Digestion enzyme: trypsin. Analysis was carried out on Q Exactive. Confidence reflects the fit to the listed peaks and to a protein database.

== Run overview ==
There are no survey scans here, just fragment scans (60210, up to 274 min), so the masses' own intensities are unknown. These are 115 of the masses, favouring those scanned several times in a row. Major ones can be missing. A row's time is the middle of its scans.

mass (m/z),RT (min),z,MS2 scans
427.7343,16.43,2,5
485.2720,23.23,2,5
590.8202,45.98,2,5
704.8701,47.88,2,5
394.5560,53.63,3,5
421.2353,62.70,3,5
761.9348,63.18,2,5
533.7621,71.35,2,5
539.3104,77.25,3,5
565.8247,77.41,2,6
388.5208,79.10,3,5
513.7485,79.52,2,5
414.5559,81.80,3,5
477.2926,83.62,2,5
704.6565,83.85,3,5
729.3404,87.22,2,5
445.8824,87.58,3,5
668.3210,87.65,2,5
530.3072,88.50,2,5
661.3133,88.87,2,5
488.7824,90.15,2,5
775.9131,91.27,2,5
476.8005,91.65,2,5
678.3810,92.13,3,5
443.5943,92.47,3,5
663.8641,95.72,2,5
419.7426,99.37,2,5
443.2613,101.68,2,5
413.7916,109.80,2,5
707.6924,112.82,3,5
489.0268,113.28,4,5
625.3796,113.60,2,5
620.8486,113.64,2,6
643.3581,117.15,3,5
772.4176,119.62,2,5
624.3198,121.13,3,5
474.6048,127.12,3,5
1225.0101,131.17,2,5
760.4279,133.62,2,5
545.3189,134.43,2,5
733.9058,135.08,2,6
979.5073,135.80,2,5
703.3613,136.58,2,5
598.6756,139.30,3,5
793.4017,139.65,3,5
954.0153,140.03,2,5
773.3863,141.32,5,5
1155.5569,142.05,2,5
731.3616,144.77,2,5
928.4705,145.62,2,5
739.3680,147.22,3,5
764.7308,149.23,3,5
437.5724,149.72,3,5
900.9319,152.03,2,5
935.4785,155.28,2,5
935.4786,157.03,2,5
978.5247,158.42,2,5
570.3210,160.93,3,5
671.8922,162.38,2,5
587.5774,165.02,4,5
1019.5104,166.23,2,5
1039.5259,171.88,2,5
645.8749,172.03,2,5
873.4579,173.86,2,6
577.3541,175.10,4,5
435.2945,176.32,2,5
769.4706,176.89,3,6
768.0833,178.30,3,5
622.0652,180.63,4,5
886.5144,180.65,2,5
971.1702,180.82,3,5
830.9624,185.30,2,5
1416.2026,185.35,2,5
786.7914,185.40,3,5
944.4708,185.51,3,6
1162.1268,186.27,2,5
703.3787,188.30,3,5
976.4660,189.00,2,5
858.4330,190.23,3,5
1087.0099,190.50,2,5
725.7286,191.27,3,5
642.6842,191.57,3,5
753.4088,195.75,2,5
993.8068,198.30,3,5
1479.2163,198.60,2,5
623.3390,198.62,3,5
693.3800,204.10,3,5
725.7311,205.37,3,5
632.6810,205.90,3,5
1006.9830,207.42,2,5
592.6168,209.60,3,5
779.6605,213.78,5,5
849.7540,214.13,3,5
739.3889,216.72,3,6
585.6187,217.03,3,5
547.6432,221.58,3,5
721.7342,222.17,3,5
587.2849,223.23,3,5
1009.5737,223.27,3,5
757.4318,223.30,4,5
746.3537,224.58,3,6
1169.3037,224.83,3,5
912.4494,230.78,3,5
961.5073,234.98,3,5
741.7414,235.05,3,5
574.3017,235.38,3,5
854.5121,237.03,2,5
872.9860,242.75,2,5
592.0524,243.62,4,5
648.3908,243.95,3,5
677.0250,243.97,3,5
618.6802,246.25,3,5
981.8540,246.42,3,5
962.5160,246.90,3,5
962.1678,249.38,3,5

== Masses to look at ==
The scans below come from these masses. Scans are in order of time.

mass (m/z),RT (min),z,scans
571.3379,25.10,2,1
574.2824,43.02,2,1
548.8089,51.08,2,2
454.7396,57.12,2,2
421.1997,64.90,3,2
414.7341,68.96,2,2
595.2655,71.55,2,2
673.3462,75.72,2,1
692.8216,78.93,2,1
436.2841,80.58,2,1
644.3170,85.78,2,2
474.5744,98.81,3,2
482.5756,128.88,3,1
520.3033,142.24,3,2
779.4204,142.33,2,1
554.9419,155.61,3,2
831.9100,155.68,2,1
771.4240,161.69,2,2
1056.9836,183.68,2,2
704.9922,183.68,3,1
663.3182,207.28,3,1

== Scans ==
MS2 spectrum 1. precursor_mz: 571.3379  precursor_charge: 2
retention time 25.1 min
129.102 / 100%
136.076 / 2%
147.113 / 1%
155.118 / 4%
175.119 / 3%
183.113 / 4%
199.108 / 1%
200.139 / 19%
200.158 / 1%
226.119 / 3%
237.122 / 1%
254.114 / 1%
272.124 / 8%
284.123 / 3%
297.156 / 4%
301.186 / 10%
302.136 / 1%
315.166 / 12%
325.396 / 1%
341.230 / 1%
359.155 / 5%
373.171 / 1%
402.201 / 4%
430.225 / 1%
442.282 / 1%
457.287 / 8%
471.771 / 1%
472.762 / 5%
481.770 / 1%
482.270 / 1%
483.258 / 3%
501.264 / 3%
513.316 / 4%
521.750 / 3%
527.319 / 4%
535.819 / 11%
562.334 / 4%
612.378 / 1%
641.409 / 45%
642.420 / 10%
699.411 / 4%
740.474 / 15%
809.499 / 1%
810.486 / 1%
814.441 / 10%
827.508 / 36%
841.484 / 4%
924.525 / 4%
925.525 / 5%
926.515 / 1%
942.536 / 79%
Proposed peptide: AKDSVGIR(+14.02)PGK
Posterior probability: 45%
Ions assigned:
m/z 147.113: y1
m/z 301.186: y3
m/z 641.409: y6
m/z 740.474: y7
m/z 827.508: y8
m/z 942.536: y9
m/z 471.771: y9++
m/z 535.819: y10++
m/z 200.139: b2
m/z 315.166: b3
m/z 402.201: b4
m/z 501.264: b5
m/z 841.484: b8
m/z 129.102: y1-H2O
m/z 809.499: y8-H2O
m/z 810.486: y8-NH3
m/z 924.525: y9-H2O
m/z 183.113: b2-NH3
m/z 297.156: b3-H2O
m/z 483.258: b5-H2O
m/z 562.334: precursor-H2O++
m/z 284.123: internal DSV-H2O
m/z 302.136: internal DSV
m/z 341.230: internal GIR(+14.02)
m/z 359.155: internal DSVG

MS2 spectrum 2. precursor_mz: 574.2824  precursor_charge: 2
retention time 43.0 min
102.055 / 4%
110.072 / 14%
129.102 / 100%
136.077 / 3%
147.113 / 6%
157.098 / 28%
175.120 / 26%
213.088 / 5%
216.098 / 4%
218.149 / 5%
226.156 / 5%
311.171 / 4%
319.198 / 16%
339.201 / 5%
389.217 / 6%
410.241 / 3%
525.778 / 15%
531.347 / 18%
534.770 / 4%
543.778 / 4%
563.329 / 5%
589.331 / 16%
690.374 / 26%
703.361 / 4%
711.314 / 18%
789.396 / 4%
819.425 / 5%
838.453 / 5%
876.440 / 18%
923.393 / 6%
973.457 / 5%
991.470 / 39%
Proposed peptide: GVDGETTVVDR
Posterior probability: 99%
Ions assigned:
m/z 175.120: y1
m/z 389.217: y3
m/z 589.331: y5
m/z 690.374: y6
m/z 819.425: y7
m/z 876.440: y8
m/z 991.470: y9
m/z 157.098: b2
m/z 973.457: b10
m/z 129.102: a2
m/z 102.055: immonium E

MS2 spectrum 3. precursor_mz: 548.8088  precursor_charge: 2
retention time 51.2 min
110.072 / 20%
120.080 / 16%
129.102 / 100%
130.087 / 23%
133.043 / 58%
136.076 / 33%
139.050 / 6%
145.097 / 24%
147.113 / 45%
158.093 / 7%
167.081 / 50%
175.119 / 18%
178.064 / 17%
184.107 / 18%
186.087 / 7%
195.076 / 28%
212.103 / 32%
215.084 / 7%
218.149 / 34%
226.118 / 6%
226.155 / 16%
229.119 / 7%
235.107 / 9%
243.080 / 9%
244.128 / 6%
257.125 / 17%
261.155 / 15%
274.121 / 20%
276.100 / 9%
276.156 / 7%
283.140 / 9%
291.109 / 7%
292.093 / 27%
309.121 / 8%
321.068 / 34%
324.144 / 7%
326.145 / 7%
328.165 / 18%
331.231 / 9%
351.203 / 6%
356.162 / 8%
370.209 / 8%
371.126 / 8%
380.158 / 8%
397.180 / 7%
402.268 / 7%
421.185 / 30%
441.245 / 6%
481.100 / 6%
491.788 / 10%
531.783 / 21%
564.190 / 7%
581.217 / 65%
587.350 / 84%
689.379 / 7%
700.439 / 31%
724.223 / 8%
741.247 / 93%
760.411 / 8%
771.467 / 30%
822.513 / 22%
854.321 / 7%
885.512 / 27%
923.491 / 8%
Proposed peptide: NPNAIGQAIAK
Posterior probability: 99%
Ions assigned:
m/z 147.113: y1
m/z 218.149: y2
m/z 331.231: y3
m/z 402.268: y4
m/z 587.350: y6
m/z 700.439: y7
m/z 771.467: y8
m/z 885.512: y9
m/z 491.788: y10++
m/z 212.103: b2
m/z 326.145: b3
m/z 397.180: b4
m/z 129.102: y1-H2O
m/z 130.087: y1-NH3
m/z 195.076: b2-NH3
m/z 309.121: b3-NH3
m/z 380.158: b4-NH3
m/z 184.107: a2
m/z 257.125: internal GQA
m/z 283.140: internal PNA
m/z 370.209: internal AIGQ

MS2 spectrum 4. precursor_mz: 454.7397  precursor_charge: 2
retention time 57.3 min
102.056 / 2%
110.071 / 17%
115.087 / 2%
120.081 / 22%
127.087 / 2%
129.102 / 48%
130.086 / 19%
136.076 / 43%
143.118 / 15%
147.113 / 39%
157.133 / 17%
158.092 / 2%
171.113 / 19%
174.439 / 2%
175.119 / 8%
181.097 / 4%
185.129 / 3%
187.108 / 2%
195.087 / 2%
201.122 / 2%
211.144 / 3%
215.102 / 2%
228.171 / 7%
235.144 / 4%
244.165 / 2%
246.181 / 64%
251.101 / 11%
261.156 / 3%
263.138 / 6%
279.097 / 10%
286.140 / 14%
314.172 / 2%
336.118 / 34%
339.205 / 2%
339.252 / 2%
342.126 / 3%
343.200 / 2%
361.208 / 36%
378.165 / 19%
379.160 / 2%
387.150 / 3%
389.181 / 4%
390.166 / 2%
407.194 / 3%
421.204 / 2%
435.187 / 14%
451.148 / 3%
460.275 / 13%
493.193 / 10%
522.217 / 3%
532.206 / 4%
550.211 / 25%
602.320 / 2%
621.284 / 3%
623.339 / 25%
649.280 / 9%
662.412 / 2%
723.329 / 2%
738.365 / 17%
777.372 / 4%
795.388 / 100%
Proposed peptide: IGDYVDVK
Posterior probability: 99%
Ions assigned:
m/z 147.113: y1
m/z 246.181: y2
m/z 361.208: y3
m/z 460.275: y4
m/z 623.339: y5
m/z 738.365: y6
m/z 795.388: y7
m/z 171.113: b2
m/z 286.140: b3
m/z 129.102: y1-H2O
m/z 130.086: y1-NH3
m/z 228.171: y2-H2O
m/z 343.200: y3-H2O
m/z 777.372: y7-H2O
m/z 143.118: a2
m/z 187.108: internal VD-CO
m/z 215.102: internal VD
m/z 235.144: internal YV-CO
m/z 251.101: internal DY-CO
m/z 263.138: internal YV
m/z 279.097: internal DY
m/z 314.172: internal VDV
m/z 336.118: internal GDY
m/z 378.165: internal DYV
m/z 435.187: internal GDYV
m/z 493.193: internal DYVD
m/z 136.076: immonium Y

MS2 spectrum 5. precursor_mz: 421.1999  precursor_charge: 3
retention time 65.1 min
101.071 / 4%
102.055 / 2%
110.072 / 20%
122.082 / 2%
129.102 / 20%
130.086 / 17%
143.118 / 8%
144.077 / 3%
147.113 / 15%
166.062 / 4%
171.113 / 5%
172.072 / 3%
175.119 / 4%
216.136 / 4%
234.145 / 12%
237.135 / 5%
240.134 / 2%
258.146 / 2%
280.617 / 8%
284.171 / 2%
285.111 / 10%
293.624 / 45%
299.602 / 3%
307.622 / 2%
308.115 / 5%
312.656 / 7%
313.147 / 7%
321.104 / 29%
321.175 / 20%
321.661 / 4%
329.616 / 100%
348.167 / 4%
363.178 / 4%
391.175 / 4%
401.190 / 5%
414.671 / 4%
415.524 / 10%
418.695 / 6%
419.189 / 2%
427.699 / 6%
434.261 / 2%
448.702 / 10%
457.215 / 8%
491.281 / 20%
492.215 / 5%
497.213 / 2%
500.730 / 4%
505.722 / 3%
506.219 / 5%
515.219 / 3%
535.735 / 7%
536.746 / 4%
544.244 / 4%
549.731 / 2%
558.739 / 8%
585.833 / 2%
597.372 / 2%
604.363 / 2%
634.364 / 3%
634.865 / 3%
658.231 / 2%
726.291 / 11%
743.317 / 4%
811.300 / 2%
Proposed peptide: none found

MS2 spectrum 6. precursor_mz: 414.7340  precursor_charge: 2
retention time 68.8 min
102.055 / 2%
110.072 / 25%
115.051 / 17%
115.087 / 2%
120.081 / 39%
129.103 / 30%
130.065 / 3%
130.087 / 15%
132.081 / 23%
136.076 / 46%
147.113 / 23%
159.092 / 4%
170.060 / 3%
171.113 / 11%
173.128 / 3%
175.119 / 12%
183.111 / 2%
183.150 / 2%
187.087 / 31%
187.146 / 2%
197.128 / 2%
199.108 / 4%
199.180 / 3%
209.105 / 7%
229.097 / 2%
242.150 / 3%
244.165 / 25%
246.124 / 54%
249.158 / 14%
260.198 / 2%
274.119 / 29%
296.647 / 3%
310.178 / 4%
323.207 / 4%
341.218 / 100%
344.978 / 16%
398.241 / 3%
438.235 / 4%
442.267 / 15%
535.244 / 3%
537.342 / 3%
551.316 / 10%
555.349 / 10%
Proposed peptide: SWITPPK
Posterior probability: 99%
Ions assigned:
m/z 147.113: y1
m/z 244.165: y2
m/z 341.218: y3
m/z 442.267: y4
m/z 555.349: y5
m/z 274.119: b2
m/z 129.103: y1-H2O
m/z 130.087: y1-NH3
m/z 323.207: y3-H2O
m/z 537.342: y5-H2O
m/z 246.124: a2
m/z 171.113: internal TP-CO
m/z 199.108: internal TP
m/z 159.092: immonium W

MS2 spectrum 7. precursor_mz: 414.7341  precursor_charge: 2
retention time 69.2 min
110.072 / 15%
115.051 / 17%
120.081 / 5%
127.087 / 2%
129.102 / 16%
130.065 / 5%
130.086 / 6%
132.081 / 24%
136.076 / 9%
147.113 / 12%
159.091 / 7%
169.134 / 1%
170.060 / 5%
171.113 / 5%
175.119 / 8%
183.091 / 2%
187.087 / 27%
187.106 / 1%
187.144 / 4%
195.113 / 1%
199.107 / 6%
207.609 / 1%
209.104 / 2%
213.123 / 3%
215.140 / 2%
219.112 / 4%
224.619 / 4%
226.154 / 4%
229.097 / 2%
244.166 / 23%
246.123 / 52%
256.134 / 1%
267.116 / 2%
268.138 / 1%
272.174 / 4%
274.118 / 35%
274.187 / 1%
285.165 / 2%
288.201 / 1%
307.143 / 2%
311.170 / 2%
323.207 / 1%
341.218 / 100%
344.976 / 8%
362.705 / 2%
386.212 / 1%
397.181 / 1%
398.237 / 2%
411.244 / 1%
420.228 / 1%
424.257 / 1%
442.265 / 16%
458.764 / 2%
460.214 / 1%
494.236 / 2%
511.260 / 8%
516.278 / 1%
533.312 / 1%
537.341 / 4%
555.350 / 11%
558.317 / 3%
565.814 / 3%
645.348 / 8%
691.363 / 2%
Same precursor as scan 6 and at about the same time. Shared peaks include scan 6's b2, y1, y2, y3, y4 and y5.
Proposed peptide: SWITPPK
Posterior probability: 99%
Ions assigned:
m/z 147.113: y1
m/z 244.166: y2
m/z 341.218: y3
m/z 442.265: y4
m/z 555.350: y5
m/z 274.118: b2
m/z 129.102: y1-H2O
m/z 130.086: y1-NH3
m/z 226.154: y2-H2O
m/z 323.207: y3-H2O
m/z 424.257: y4-H2O
m/z 213.123: y4-NH3++
m/z 537.341: y5-H2O
m/z 362.705: y6-NH3++
m/z 246.123: a2
m/z 171.113: internal TP-CO
m/z 187.144: internal IT-CO
m/z 195.113: internal PP
m/z 199.107: internal TP
m/z 215.140: internal IT
m/z 159.091: immonium W

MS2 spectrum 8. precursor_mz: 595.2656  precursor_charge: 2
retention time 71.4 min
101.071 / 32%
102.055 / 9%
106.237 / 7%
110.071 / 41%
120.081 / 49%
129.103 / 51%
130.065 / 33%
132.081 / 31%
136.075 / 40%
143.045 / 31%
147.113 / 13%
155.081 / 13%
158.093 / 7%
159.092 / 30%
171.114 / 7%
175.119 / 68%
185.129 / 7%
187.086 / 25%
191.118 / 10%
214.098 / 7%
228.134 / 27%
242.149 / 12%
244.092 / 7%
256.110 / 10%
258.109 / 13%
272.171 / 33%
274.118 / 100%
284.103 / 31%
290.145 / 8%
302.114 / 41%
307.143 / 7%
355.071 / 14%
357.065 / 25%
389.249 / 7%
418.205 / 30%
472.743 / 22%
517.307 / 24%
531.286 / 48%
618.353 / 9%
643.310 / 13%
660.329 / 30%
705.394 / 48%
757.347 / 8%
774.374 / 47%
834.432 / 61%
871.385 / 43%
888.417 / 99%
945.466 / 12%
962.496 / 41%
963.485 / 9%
Proposed peptide: DWNNELQDR
Posterior probability: 99%
Ions assigned:
m/z 175.119: y1
m/z 290.145: y2
m/z 418.205: y3
m/z 531.286: y4
m/z 660.329: y5
m/z 774.374: y6
m/z 888.417: y7
m/z 302.114: b2
m/z 158.093: y1-NH3
m/z 643.310: y5-NH3
m/z 757.347: y6-NH3
m/z 871.385: y7-NH3
m/z 284.103: b2-H2O
m/z 274.118: a2
m/z 242.149: internal LQ
m/z 244.092: internal NE
m/z 101.071: immonium Q
m/z 102.055: immonium E
m/z 159.092: immonium W

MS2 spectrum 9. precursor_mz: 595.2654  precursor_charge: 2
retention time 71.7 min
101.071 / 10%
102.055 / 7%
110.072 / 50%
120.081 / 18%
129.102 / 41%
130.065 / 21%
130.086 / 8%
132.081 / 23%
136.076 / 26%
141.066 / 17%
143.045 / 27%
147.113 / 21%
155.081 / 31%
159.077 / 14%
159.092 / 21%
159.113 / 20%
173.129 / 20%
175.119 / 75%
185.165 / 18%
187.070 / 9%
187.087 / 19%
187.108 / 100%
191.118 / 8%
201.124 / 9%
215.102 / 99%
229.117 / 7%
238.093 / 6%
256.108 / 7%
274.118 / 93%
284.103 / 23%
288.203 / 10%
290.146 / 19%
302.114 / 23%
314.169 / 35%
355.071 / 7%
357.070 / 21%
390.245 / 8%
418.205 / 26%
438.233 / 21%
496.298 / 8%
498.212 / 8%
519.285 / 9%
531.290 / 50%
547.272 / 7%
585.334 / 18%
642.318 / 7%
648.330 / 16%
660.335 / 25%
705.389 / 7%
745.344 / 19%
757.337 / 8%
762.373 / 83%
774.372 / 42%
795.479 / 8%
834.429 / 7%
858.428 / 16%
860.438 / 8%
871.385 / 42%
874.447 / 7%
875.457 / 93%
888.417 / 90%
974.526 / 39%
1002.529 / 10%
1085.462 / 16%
The same precursor as scan 8 and at about the same time. The peaks in common include that scan's b2, y1, y2, y3, y4, y5, y6 and y7.
Proposed peptide: DWNNELQDR
Posterior probability: 99%
Ions assigned:
m/z 175.119: y1
m/z 290.146: y2
m/z 418.205: y3
m/z 531.290: y4
m/z 660.335: y5
m/z 774.372: y6
m/z 888.417: y7
m/z 302.114: b2
m/z 642.318: y5-H2O
m/z 871.385: y7-NH3
m/z 284.103: b2-H2O
m/z 274.118: a2
m/z 101.071: immonium Q
m/z 102.055: immonium E
m/z 159.092: immonium W

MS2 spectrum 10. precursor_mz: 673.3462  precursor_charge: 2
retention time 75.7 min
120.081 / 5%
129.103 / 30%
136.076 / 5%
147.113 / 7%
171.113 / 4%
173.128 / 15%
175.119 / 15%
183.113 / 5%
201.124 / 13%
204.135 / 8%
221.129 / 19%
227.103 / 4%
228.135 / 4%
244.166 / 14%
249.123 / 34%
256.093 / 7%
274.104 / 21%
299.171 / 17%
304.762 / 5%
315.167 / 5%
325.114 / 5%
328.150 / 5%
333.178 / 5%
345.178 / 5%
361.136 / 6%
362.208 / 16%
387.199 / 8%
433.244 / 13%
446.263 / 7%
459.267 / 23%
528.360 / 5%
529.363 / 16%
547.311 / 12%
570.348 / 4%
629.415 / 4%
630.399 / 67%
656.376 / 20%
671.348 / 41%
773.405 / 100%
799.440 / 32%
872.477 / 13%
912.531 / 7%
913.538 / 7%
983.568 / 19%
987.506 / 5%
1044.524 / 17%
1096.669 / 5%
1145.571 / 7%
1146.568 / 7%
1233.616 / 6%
Proposed peptide: ISTGDVPETIEGK
Posterior probability: 99%
Ions assigned:
m/z 147.113: y1
m/z 204.135: y2
m/z 333.178: y3
m/z 446.263: y4
m/z 547.311: y5
m/z 773.405: y7
m/z 872.477: y8
m/z 987.506: y9
m/z 1044.524: y10
m/z 1145.571: y11
m/z 201.124: b2
m/z 129.103: y1-H2O
m/z 315.167: y3-H2O
m/z 183.113: b2-H2O
m/z 173.128: a2
m/z 256.093: internal TGD-H2O
m/z 274.104: internal TGD
m/z 328.150: internal PET
m/z 361.136: internal STGD
m/z 1146.568: y11 isotope

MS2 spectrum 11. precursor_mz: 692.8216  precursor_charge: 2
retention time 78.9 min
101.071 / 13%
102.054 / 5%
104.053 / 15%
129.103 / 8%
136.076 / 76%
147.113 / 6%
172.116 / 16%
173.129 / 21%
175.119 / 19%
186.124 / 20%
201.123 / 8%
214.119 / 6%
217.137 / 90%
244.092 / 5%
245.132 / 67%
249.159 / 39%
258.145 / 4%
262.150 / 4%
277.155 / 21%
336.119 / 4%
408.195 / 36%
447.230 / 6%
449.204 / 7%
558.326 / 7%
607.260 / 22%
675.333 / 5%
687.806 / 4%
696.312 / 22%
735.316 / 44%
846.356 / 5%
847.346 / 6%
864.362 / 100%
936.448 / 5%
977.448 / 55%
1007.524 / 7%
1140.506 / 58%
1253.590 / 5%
Proposed peptide: MLYIEQC(+57.02)ANSR
Posterior probability: 99%
Ions assigned:
m/z 175.119: y1
m/z 262.150: y2
m/z 447.230: y4
m/z 607.260: y5
m/z 735.316: y6
m/z 864.362: y7
m/z 977.448: y8
m/z 1140.506: y9
m/z 1253.590: y10
m/z 245.132: b2
m/z 408.195: b3
m/z 846.356: y7-H2O
m/z 847.346: y7-NH3
m/z 217.137: a2
m/z 249.159: internal LY-CO
m/z 277.155: internal LY
m/z 101.071: immonium Q
m/z 102.054: immonium E
m/z 104.053: immonium M
m/z 136.076: immonium Y

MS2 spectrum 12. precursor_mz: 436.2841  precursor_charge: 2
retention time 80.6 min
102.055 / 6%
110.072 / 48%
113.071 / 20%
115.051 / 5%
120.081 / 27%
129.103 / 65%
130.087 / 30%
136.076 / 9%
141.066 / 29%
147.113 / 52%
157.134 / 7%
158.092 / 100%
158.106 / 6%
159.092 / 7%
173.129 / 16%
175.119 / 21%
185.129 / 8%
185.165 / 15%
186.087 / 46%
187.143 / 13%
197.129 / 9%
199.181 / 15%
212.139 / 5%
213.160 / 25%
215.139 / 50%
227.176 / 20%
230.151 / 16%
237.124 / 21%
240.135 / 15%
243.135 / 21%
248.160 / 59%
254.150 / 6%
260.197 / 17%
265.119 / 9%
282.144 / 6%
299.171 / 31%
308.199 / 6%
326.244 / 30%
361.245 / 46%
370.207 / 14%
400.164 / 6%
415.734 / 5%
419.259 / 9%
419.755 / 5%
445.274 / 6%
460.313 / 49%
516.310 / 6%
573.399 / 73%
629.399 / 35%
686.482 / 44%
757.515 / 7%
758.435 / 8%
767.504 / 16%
Proposed peptide: NALIVLTK
Posterior probability: 99%
Ions assigned:
m/z 147.113: y1
m/z 248.160: y2
m/z 361.245: y3
m/z 460.313: y4
m/z 573.399: y5
m/z 686.482: y6
m/z 757.515: y7
m/z 186.087: b2
m/z 299.171: b3
m/z 129.103: y1-H2O
m/z 130.087: y1-NH3
m/z 230.151: y2-H2O
m/z 282.144: b3-NH3
m/z 158.092: a2
m/z 157.134: internal AL-CO
m/z 185.129: internal AL
m/z 185.165: internal IV-CO
m/z 187.143: internal LT-CO
m/z 197.129: internal LT-H2O
m/z 199.181: internal LI-CO
m/z 213.160: internal IV
m/z 215.139: internal LT
m/z 227.176: internal LI
m/z 326.244: internal LIV

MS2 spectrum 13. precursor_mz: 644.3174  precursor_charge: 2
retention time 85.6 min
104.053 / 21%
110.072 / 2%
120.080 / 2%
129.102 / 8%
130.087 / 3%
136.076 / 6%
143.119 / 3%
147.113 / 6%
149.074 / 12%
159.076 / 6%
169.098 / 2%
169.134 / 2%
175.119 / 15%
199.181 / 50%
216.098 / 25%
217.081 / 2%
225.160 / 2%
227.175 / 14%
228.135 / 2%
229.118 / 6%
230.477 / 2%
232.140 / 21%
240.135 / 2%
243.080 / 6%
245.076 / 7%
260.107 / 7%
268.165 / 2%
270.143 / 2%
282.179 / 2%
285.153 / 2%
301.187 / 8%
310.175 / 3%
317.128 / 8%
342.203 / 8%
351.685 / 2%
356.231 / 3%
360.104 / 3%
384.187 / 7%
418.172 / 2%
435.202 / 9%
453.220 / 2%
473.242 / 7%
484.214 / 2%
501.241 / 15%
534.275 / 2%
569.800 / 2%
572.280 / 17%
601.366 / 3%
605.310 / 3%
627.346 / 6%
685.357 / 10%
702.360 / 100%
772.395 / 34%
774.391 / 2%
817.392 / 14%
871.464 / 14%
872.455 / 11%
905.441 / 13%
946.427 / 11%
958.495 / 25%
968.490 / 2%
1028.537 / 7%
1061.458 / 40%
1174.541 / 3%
Proposed peptide: LLDEDPAVMER
Posterior probability: 99%
Ions assigned:
m/z 175.119: y1
m/z 435.202: y3
m/z 534.275: y4
m/z 605.310: y5
m/z 702.360: y6
m/z 351.685: y6++
m/z 817.392: y7
m/z 946.427: y8
m/z 1061.458: y9
m/z 1174.541: y10
m/z 227.175: b2
m/z 342.203: b3
m/z 418.172: y3-NH3
m/z 199.181: a2
m/z 169.098: internal PA
m/z 217.081: internal DE-CO
m/z 229.118: internal LD
m/z 245.076: internal DE
m/z 268.165: internal PAV
m/z 360.104: internal DED
m/z 104.053: immonium M
Probable co-eluting peptide: TGGLSVSLAGPDGR, charge 2, m/z 643.84; its peaks: b2 159.076, b3 216.098, y2 232.140, y5 501.241, y6 572.280, y8 772.395, y9 871.464, y10 958.495

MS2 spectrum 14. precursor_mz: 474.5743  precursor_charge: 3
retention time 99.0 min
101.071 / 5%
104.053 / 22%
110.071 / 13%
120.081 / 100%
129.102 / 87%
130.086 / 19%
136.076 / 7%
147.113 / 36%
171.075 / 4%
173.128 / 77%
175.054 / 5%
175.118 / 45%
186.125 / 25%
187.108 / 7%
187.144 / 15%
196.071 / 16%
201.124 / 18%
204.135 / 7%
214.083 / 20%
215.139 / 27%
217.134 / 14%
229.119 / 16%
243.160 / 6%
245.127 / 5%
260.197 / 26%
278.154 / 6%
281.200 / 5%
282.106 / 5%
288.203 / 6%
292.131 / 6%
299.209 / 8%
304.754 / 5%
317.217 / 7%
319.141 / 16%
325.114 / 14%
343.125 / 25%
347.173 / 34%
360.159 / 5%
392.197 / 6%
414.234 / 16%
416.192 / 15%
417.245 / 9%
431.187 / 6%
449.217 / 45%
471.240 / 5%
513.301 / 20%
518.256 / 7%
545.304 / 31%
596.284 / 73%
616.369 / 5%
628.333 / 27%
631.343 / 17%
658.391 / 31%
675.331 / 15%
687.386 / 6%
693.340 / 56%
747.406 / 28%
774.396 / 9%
Proposed peptide: GKIDVDTPFGNMK
Posterior probability: 99%
Ions assigned:
m/z 147.113: y1
m/z 278.154: y2
m/z 392.197: y3
m/z 449.217: y4
m/z 596.284: y5
m/z 693.340: y6
m/z 347.173: y6++
m/z 186.125: b2
m/z 299.209: b3
m/z 414.234: b4
m/z 513.301: b5
m/z 628.333: b6
m/z 129.102: y1-H2O
m/z 130.086: y1-NH3
m/z 281.200: b3-H2O
m/z 201.124: internal ID-CO
m/z 217.134: internal PF-CO
m/z 229.119: internal ID
m/z 245.127: internal PF
m/z 319.141: internal FGN
m/z 416.192: internal PFGN
m/z 104.053: immonium M
m/z 120.081: immonium F

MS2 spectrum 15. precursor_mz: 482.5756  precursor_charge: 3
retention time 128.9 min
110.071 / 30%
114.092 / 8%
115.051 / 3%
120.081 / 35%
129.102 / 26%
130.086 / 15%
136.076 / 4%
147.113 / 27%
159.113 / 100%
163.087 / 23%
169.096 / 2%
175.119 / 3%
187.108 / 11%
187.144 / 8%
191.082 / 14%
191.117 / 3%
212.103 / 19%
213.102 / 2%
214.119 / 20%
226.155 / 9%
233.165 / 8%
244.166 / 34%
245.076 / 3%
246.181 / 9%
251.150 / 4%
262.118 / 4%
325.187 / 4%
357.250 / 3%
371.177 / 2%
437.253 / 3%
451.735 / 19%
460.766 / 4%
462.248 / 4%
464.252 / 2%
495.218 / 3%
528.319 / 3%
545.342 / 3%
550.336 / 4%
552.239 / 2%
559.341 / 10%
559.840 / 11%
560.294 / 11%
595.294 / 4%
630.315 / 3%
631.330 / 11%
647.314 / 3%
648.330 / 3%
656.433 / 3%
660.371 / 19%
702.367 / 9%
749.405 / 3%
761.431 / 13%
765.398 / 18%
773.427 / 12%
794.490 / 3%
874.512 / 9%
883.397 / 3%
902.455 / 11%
Proposed peptide: SVEDIHGLMSMVK
Posterior probability: 99%
Ions assigned:
m/z 147.113: y1
m/z 246.181: y2
m/z 464.252: y4
m/z 595.294: y5
m/z 765.398: y7
m/z 902.455: y8
m/z 451.735: y8++
m/z 630.315: y11++
m/z 187.108: b2
m/z 129.102: y1-H2O
m/z 130.086: y1-NH3
m/z 169.096: b2-H2O
m/z 159.113: a2
m/z 495.218: internal EDIH
m/z 110.071: immonium H

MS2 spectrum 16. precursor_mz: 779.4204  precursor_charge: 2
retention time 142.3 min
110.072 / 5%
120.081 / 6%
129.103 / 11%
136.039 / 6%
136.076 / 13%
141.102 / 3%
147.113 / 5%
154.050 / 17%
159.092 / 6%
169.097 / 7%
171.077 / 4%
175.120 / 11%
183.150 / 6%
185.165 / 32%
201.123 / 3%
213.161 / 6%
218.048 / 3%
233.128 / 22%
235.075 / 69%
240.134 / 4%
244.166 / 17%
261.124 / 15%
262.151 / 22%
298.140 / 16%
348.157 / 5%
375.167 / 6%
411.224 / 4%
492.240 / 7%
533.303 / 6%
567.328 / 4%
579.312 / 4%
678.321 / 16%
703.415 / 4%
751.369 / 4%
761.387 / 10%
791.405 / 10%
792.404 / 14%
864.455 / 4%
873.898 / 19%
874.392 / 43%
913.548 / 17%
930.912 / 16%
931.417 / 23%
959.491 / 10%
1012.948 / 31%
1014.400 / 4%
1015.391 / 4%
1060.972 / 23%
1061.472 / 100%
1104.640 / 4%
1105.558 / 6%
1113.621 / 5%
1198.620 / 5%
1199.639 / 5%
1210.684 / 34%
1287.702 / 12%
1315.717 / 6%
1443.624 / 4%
Proposed peptide: SM(+15.99)LPAEPIAVWTVK
Posterior probability: 99%
Ions assigned:
m/z 147.113: y1
m/z 533.303: y4
m/z 703.415: y6
m/z 913.548: y8
m/z 1113.621: y10
m/z 1210.684: y11
m/z 235.075: b2
m/z 348.157: b3
m/z 129.103: y1-H2O
m/z 171.077: b2-CH4SO
m/z 159.092: immonium W

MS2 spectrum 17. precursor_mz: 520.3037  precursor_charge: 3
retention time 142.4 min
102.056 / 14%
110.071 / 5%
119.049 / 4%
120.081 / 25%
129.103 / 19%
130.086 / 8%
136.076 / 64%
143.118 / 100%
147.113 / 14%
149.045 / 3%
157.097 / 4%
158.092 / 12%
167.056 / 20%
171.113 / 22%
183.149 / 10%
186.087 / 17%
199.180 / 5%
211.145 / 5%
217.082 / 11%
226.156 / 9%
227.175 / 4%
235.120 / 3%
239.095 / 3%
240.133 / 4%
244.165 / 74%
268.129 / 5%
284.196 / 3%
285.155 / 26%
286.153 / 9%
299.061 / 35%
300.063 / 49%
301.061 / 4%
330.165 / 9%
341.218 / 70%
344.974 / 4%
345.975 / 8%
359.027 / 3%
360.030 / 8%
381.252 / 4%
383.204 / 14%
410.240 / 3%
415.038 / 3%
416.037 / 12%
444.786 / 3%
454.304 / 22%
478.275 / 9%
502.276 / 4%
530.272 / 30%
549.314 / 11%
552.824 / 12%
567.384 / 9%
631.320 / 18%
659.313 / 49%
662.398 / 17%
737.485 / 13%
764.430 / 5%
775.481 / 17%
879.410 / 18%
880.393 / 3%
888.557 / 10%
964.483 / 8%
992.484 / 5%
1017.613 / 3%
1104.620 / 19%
Proposed peptide: SLFERAISLSLPPK at M+1
Posterior probability: 30%
Ions assigned:
m/z 147.113: y1
m/z 244.165: y2
m/z 341.218: y3
m/z 171.113: y3++
m/z 454.304: y4
m/z 129.103: y1-H2O
m/z 130.086: y1-NH3
m/z 226.156: y2-H2O
m/z 102.056: immonium E
m/z 120.081: immonium F

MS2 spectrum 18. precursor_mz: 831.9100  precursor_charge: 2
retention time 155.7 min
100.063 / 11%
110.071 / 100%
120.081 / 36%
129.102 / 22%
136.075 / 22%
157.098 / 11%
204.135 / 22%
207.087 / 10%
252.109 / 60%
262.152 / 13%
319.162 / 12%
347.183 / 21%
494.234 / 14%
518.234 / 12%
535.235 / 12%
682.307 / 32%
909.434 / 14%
Proposed peptide: HNLEFINIFTDDGK
Posterior probability: 99%
Ions assigned:
m/z 204.135: y2
m/z 319.162: y3
m/z 535.235: y5
m/z 682.307: y6
m/z 909.434: y8
m/z 252.109: b2
m/z 494.234: b4
m/z 129.102: y1-H2O
m/z 347.183: b3-H2O
m/z 110.071: immonium H
m/z 120.081: immonium F

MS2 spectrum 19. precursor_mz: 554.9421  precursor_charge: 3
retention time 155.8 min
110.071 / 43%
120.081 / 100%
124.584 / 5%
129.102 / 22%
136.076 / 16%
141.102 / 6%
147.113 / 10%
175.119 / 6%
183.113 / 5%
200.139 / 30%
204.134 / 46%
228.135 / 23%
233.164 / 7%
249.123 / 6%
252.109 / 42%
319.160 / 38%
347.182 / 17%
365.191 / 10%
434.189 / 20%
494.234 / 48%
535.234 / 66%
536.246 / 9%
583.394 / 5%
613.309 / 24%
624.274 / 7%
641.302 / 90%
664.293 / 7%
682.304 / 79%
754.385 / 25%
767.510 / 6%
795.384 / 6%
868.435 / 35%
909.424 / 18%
The same neutral mass as scan 18, in a different charge state and at about the same time. The peaks in common include scan 18's b2, b4, y2, y3, y5, y6 and y8.
Proposed peptide: HNLEFINIFTDDGK
Posterior probability: 99%
Ions assigned:
m/z 147.113: y1
m/z 204.134: y2
m/z 319.160: y3
m/z 434.189: y4
m/z 535.234: y5
m/z 682.304: y6
m/z 795.384: y7
m/z 909.424: y8
m/z 252.109: b2
m/z 365.191: b3
m/z 494.234: b4
m/z 641.302: b5
m/z 754.385: b6
m/z 868.435: b7
m/z 129.102: y1-H2O
m/z 664.293: y6-H2O
m/z 347.182: b3-H2O
m/z 624.274: b5-NH3
m/z 613.309: a5
m/z 200.139: internal NL-CO
m/z 228.135: internal NL
m/z 249.123: internal FT
m/z 110.071: immonium H
m/z 120.081: immonium F

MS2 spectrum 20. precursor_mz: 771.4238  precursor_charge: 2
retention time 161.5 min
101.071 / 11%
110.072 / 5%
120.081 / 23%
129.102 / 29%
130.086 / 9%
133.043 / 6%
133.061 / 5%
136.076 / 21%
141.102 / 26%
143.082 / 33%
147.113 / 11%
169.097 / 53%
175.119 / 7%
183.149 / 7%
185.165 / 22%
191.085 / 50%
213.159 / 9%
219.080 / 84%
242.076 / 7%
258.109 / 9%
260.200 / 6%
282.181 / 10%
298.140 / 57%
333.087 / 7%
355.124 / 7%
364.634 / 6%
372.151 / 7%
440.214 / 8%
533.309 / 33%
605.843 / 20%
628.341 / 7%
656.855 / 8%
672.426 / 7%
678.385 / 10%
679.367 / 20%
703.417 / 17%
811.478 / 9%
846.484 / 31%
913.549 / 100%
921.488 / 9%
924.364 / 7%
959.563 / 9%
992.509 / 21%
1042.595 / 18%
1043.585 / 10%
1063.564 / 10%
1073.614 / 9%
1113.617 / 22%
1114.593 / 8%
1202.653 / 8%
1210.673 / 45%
Relative to scan 16, this peptide measures about 15.99 Da lighter. Recurring here: that scan's y1, y4, y6, y8, y10 and y11. Shifted by that mass: that scan's b2 to 219.080.
Proposed peptide: SMLPAEPIAVWTVK
Posterior probability: 99%
Ions assigned:
m/z 147.113: y1
m/z 533.309: y4
m/z 703.417: y6
m/z 913.549: y8
m/z 1042.595: y9
m/z 1113.617: y10
m/z 1210.673: y11
m/z 605.843: y11++
m/z 219.080: b2
m/z 129.102: y1-H2O
m/z 130.086: y1-NH3
m/z 191.085: a2
m/z 141.102: internal PA-CO
m/z 169.097: internal PA
m/z 282.181: internal LPA
m/z 298.140: internal PAE

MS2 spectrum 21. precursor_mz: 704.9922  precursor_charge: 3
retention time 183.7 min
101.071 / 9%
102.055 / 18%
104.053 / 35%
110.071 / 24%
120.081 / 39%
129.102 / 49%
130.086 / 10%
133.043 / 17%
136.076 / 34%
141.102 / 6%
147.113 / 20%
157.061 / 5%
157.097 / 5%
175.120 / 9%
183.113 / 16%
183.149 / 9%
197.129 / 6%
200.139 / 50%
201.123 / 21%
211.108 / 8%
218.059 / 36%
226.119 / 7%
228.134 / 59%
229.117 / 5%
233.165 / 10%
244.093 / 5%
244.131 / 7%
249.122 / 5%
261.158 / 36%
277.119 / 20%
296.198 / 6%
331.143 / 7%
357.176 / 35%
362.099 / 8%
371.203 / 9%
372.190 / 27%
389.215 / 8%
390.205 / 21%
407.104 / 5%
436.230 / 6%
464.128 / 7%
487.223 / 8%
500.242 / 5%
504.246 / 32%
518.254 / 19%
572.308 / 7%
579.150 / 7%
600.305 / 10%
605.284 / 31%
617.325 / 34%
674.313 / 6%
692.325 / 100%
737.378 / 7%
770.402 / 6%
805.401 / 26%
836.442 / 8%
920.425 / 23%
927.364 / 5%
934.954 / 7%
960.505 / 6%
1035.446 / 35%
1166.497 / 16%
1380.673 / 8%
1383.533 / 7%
Proposed peptide: NLEFLIGC(+57.02)MDDLSSEQNK
Posterior probability: 99%
Ions assigned:
m/z 147.113: y1
m/z 261.158: y2
m/z 389.215: y3
m/z 518.254: y4
m/z 605.284: y5
m/z 692.325: y6
m/z 805.401: y7
m/z 920.425: y8
m/z 1035.446: y9
m/z 1166.497: y10
m/z 1383.533: y12
m/z 228.134: b2
m/z 357.176: b3
m/z 504.246: b4
m/z 617.325: b5
m/z 129.102: y1-H2O
m/z 130.086: y1-NH3
m/z 244.131: y2-NH3
m/z 371.203: y3-H2O
m/z 372.190: y3-NH3
m/z 500.242: y4-H2O
m/z 674.313: y6-H2O
m/z 211.108: b2-NH3
m/z 487.223: b4-NH3
m/z 600.305: b5-NH3
m/z 770.402: b7-NH3
m/z 200.139: a2
m/z 183.113: internal LS-H2O
m/z 201.123: internal LS
m/z 218.059: internal GC(+57.02)
m/z 229.117: internal DL
m/z 249.122: internal EF-CO
m/z 277.119: internal EF
m/z 331.143: internal IGC(+57.02)
m/z 362.099: internal MDD
m/z 407.104: internal C(+57.02)MD
m/z 464.128: internal GC(+57.02)MD
m/z 101.071: immonium Q
m/z 102.055: immonium E
m/z 104.053: immonium M
m/z 120.081: immonium F
m/z 133.043: immonium C(cam)

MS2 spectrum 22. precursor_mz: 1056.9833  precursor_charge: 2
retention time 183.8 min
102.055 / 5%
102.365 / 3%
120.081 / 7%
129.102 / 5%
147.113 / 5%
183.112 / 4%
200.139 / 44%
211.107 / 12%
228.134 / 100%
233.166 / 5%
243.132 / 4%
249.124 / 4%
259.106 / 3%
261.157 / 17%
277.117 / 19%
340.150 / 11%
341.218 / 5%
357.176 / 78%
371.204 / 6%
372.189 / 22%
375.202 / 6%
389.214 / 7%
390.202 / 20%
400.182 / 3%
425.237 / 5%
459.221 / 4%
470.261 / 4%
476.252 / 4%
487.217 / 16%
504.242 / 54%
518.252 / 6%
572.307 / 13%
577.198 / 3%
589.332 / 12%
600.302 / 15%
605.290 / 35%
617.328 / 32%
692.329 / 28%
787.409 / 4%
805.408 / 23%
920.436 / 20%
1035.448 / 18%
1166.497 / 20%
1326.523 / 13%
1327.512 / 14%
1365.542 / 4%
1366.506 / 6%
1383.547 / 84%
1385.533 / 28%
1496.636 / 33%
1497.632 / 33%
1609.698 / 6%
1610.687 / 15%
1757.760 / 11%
The same neutral mass as scan 21, in a different charge state and at about the same time. The peaks in common include scan 21's y4, y5, y6, y7, y8, y9, y10 and y12.
Proposed peptide: NLEFLIGC(+57.02)MDDLSSEQNK
Posterior probability: 99%
Ions assigned:
m/z 147.113: y1
m/z 261.157: y2
m/z 389.214: y3
m/z 518.252: y4
m/z 605.290: y5
m/z 692.329: y6
m/z 805.408: y7
m/z 920.436: y8
m/z 1035.448: y9
m/z 1166.497: y10
m/z 1326.523: y11
m/z 1383.547: y12
m/z 1496.636: y13
m/z 1609.698: y14
m/z 228.134: b2
m/z 357.176: b3
m/z 504.242: b4
m/z 617.328: b5
m/z 129.102: y1-H2O
m/z 371.204: y3-H2O
m/z 372.189: y3-NH3
m/z 787.409: y7-H2O
m/z 1365.542: y12-H2O
m/z 1366.506: y12-NH3
m/z 211.107: b2-NH3
m/z 340.150: b3-NH3
m/z 487.217: b4-NH3
m/z 600.302: b5-NH3
m/z 200.139: a2
m/z 476.252: a4
m/z 589.332: a5
m/z 243.132: internal LE
m/z 249.124: internal EF-CO
m/z 259.106: internal EF-H2O
m/z 277.117: internal EF
m/z 390.202: internal LEF
m/z 102.055: immonium E
m/z 120.081: immonium F
m/z 1497.632: y13 isotope

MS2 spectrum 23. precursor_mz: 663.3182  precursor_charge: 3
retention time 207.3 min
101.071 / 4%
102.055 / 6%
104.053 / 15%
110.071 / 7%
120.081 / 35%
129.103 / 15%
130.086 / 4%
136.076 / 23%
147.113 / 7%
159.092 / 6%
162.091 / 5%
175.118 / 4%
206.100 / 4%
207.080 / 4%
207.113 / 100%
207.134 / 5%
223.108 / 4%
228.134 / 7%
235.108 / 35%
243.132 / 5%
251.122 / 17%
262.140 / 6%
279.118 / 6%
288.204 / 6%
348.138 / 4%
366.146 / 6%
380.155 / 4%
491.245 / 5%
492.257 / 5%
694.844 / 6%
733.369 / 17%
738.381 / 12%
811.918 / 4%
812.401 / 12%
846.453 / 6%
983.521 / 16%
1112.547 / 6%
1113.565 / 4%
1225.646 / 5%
Proposed peptide: SFMFSYLEHILETQDK
Posterior probability: 99%
Ions assigned:
m/z 147.113: y1
m/z 262.140: y2
m/z 491.245: y4
m/z 733.369: y6
m/z 846.453: y7
m/z 983.521: y8
m/z 492.257: y8++
m/z 1112.547: y9
m/z 1225.646: y10
m/z 694.844: y11++
m/z 738.381: y12++
m/z 811.918: y13++
m/z 235.108: b2
m/z 366.146: b3
m/z 129.103: y1-H2O
m/z 130.086: y1-NH3
m/z 348.138: b3-H2O
m/z 207.113: a2
m/z 243.132: internal LE
m/z 251.122: internal FM-CO
m/z 279.118: internal FM
m/z 101.071: immonium Q
m/z 102.055: immonium E
m/z 104.053: immonium M
m/z 110.071: immonium H
m/z 120.081: immonium F
m/z 136.076: immonium Y

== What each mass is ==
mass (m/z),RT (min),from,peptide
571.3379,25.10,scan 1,AKDSVGIR(+14.02)PGK (only a guess)
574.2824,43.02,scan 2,GVDGETTVVDR
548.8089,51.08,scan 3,NPNAIGQAIAK
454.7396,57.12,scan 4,IGDYVDVK
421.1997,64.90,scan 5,not assigned
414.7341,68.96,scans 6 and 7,SWITPPK
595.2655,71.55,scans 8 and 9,DWNNELQDR
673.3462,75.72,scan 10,ISTGDVPETIEGK
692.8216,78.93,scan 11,MLYIEQC(+57.02)ANSR
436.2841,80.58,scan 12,NALIVLTK
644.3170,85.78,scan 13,LLDEDPAVMER
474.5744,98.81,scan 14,GKIDVDTPFGNMK
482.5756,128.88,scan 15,SVEDIHGLMSMVK
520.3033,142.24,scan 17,SLFERAISLSLPPK at M+1 (only a guess)
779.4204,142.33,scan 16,SM(+15.99)LPAEPIAVWTVK
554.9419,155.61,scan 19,HNLEFINIFTDDGK
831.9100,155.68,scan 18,HNLEFINIFTDDGK
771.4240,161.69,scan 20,SMLPAEPIAVWTVK
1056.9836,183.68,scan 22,NLEFLIGC(+57.02)MDDLSSEQNK
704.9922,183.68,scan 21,NLEFLIGC(+57.02)MDDLSSEQNK
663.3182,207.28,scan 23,SFMFSYLEHILETQDK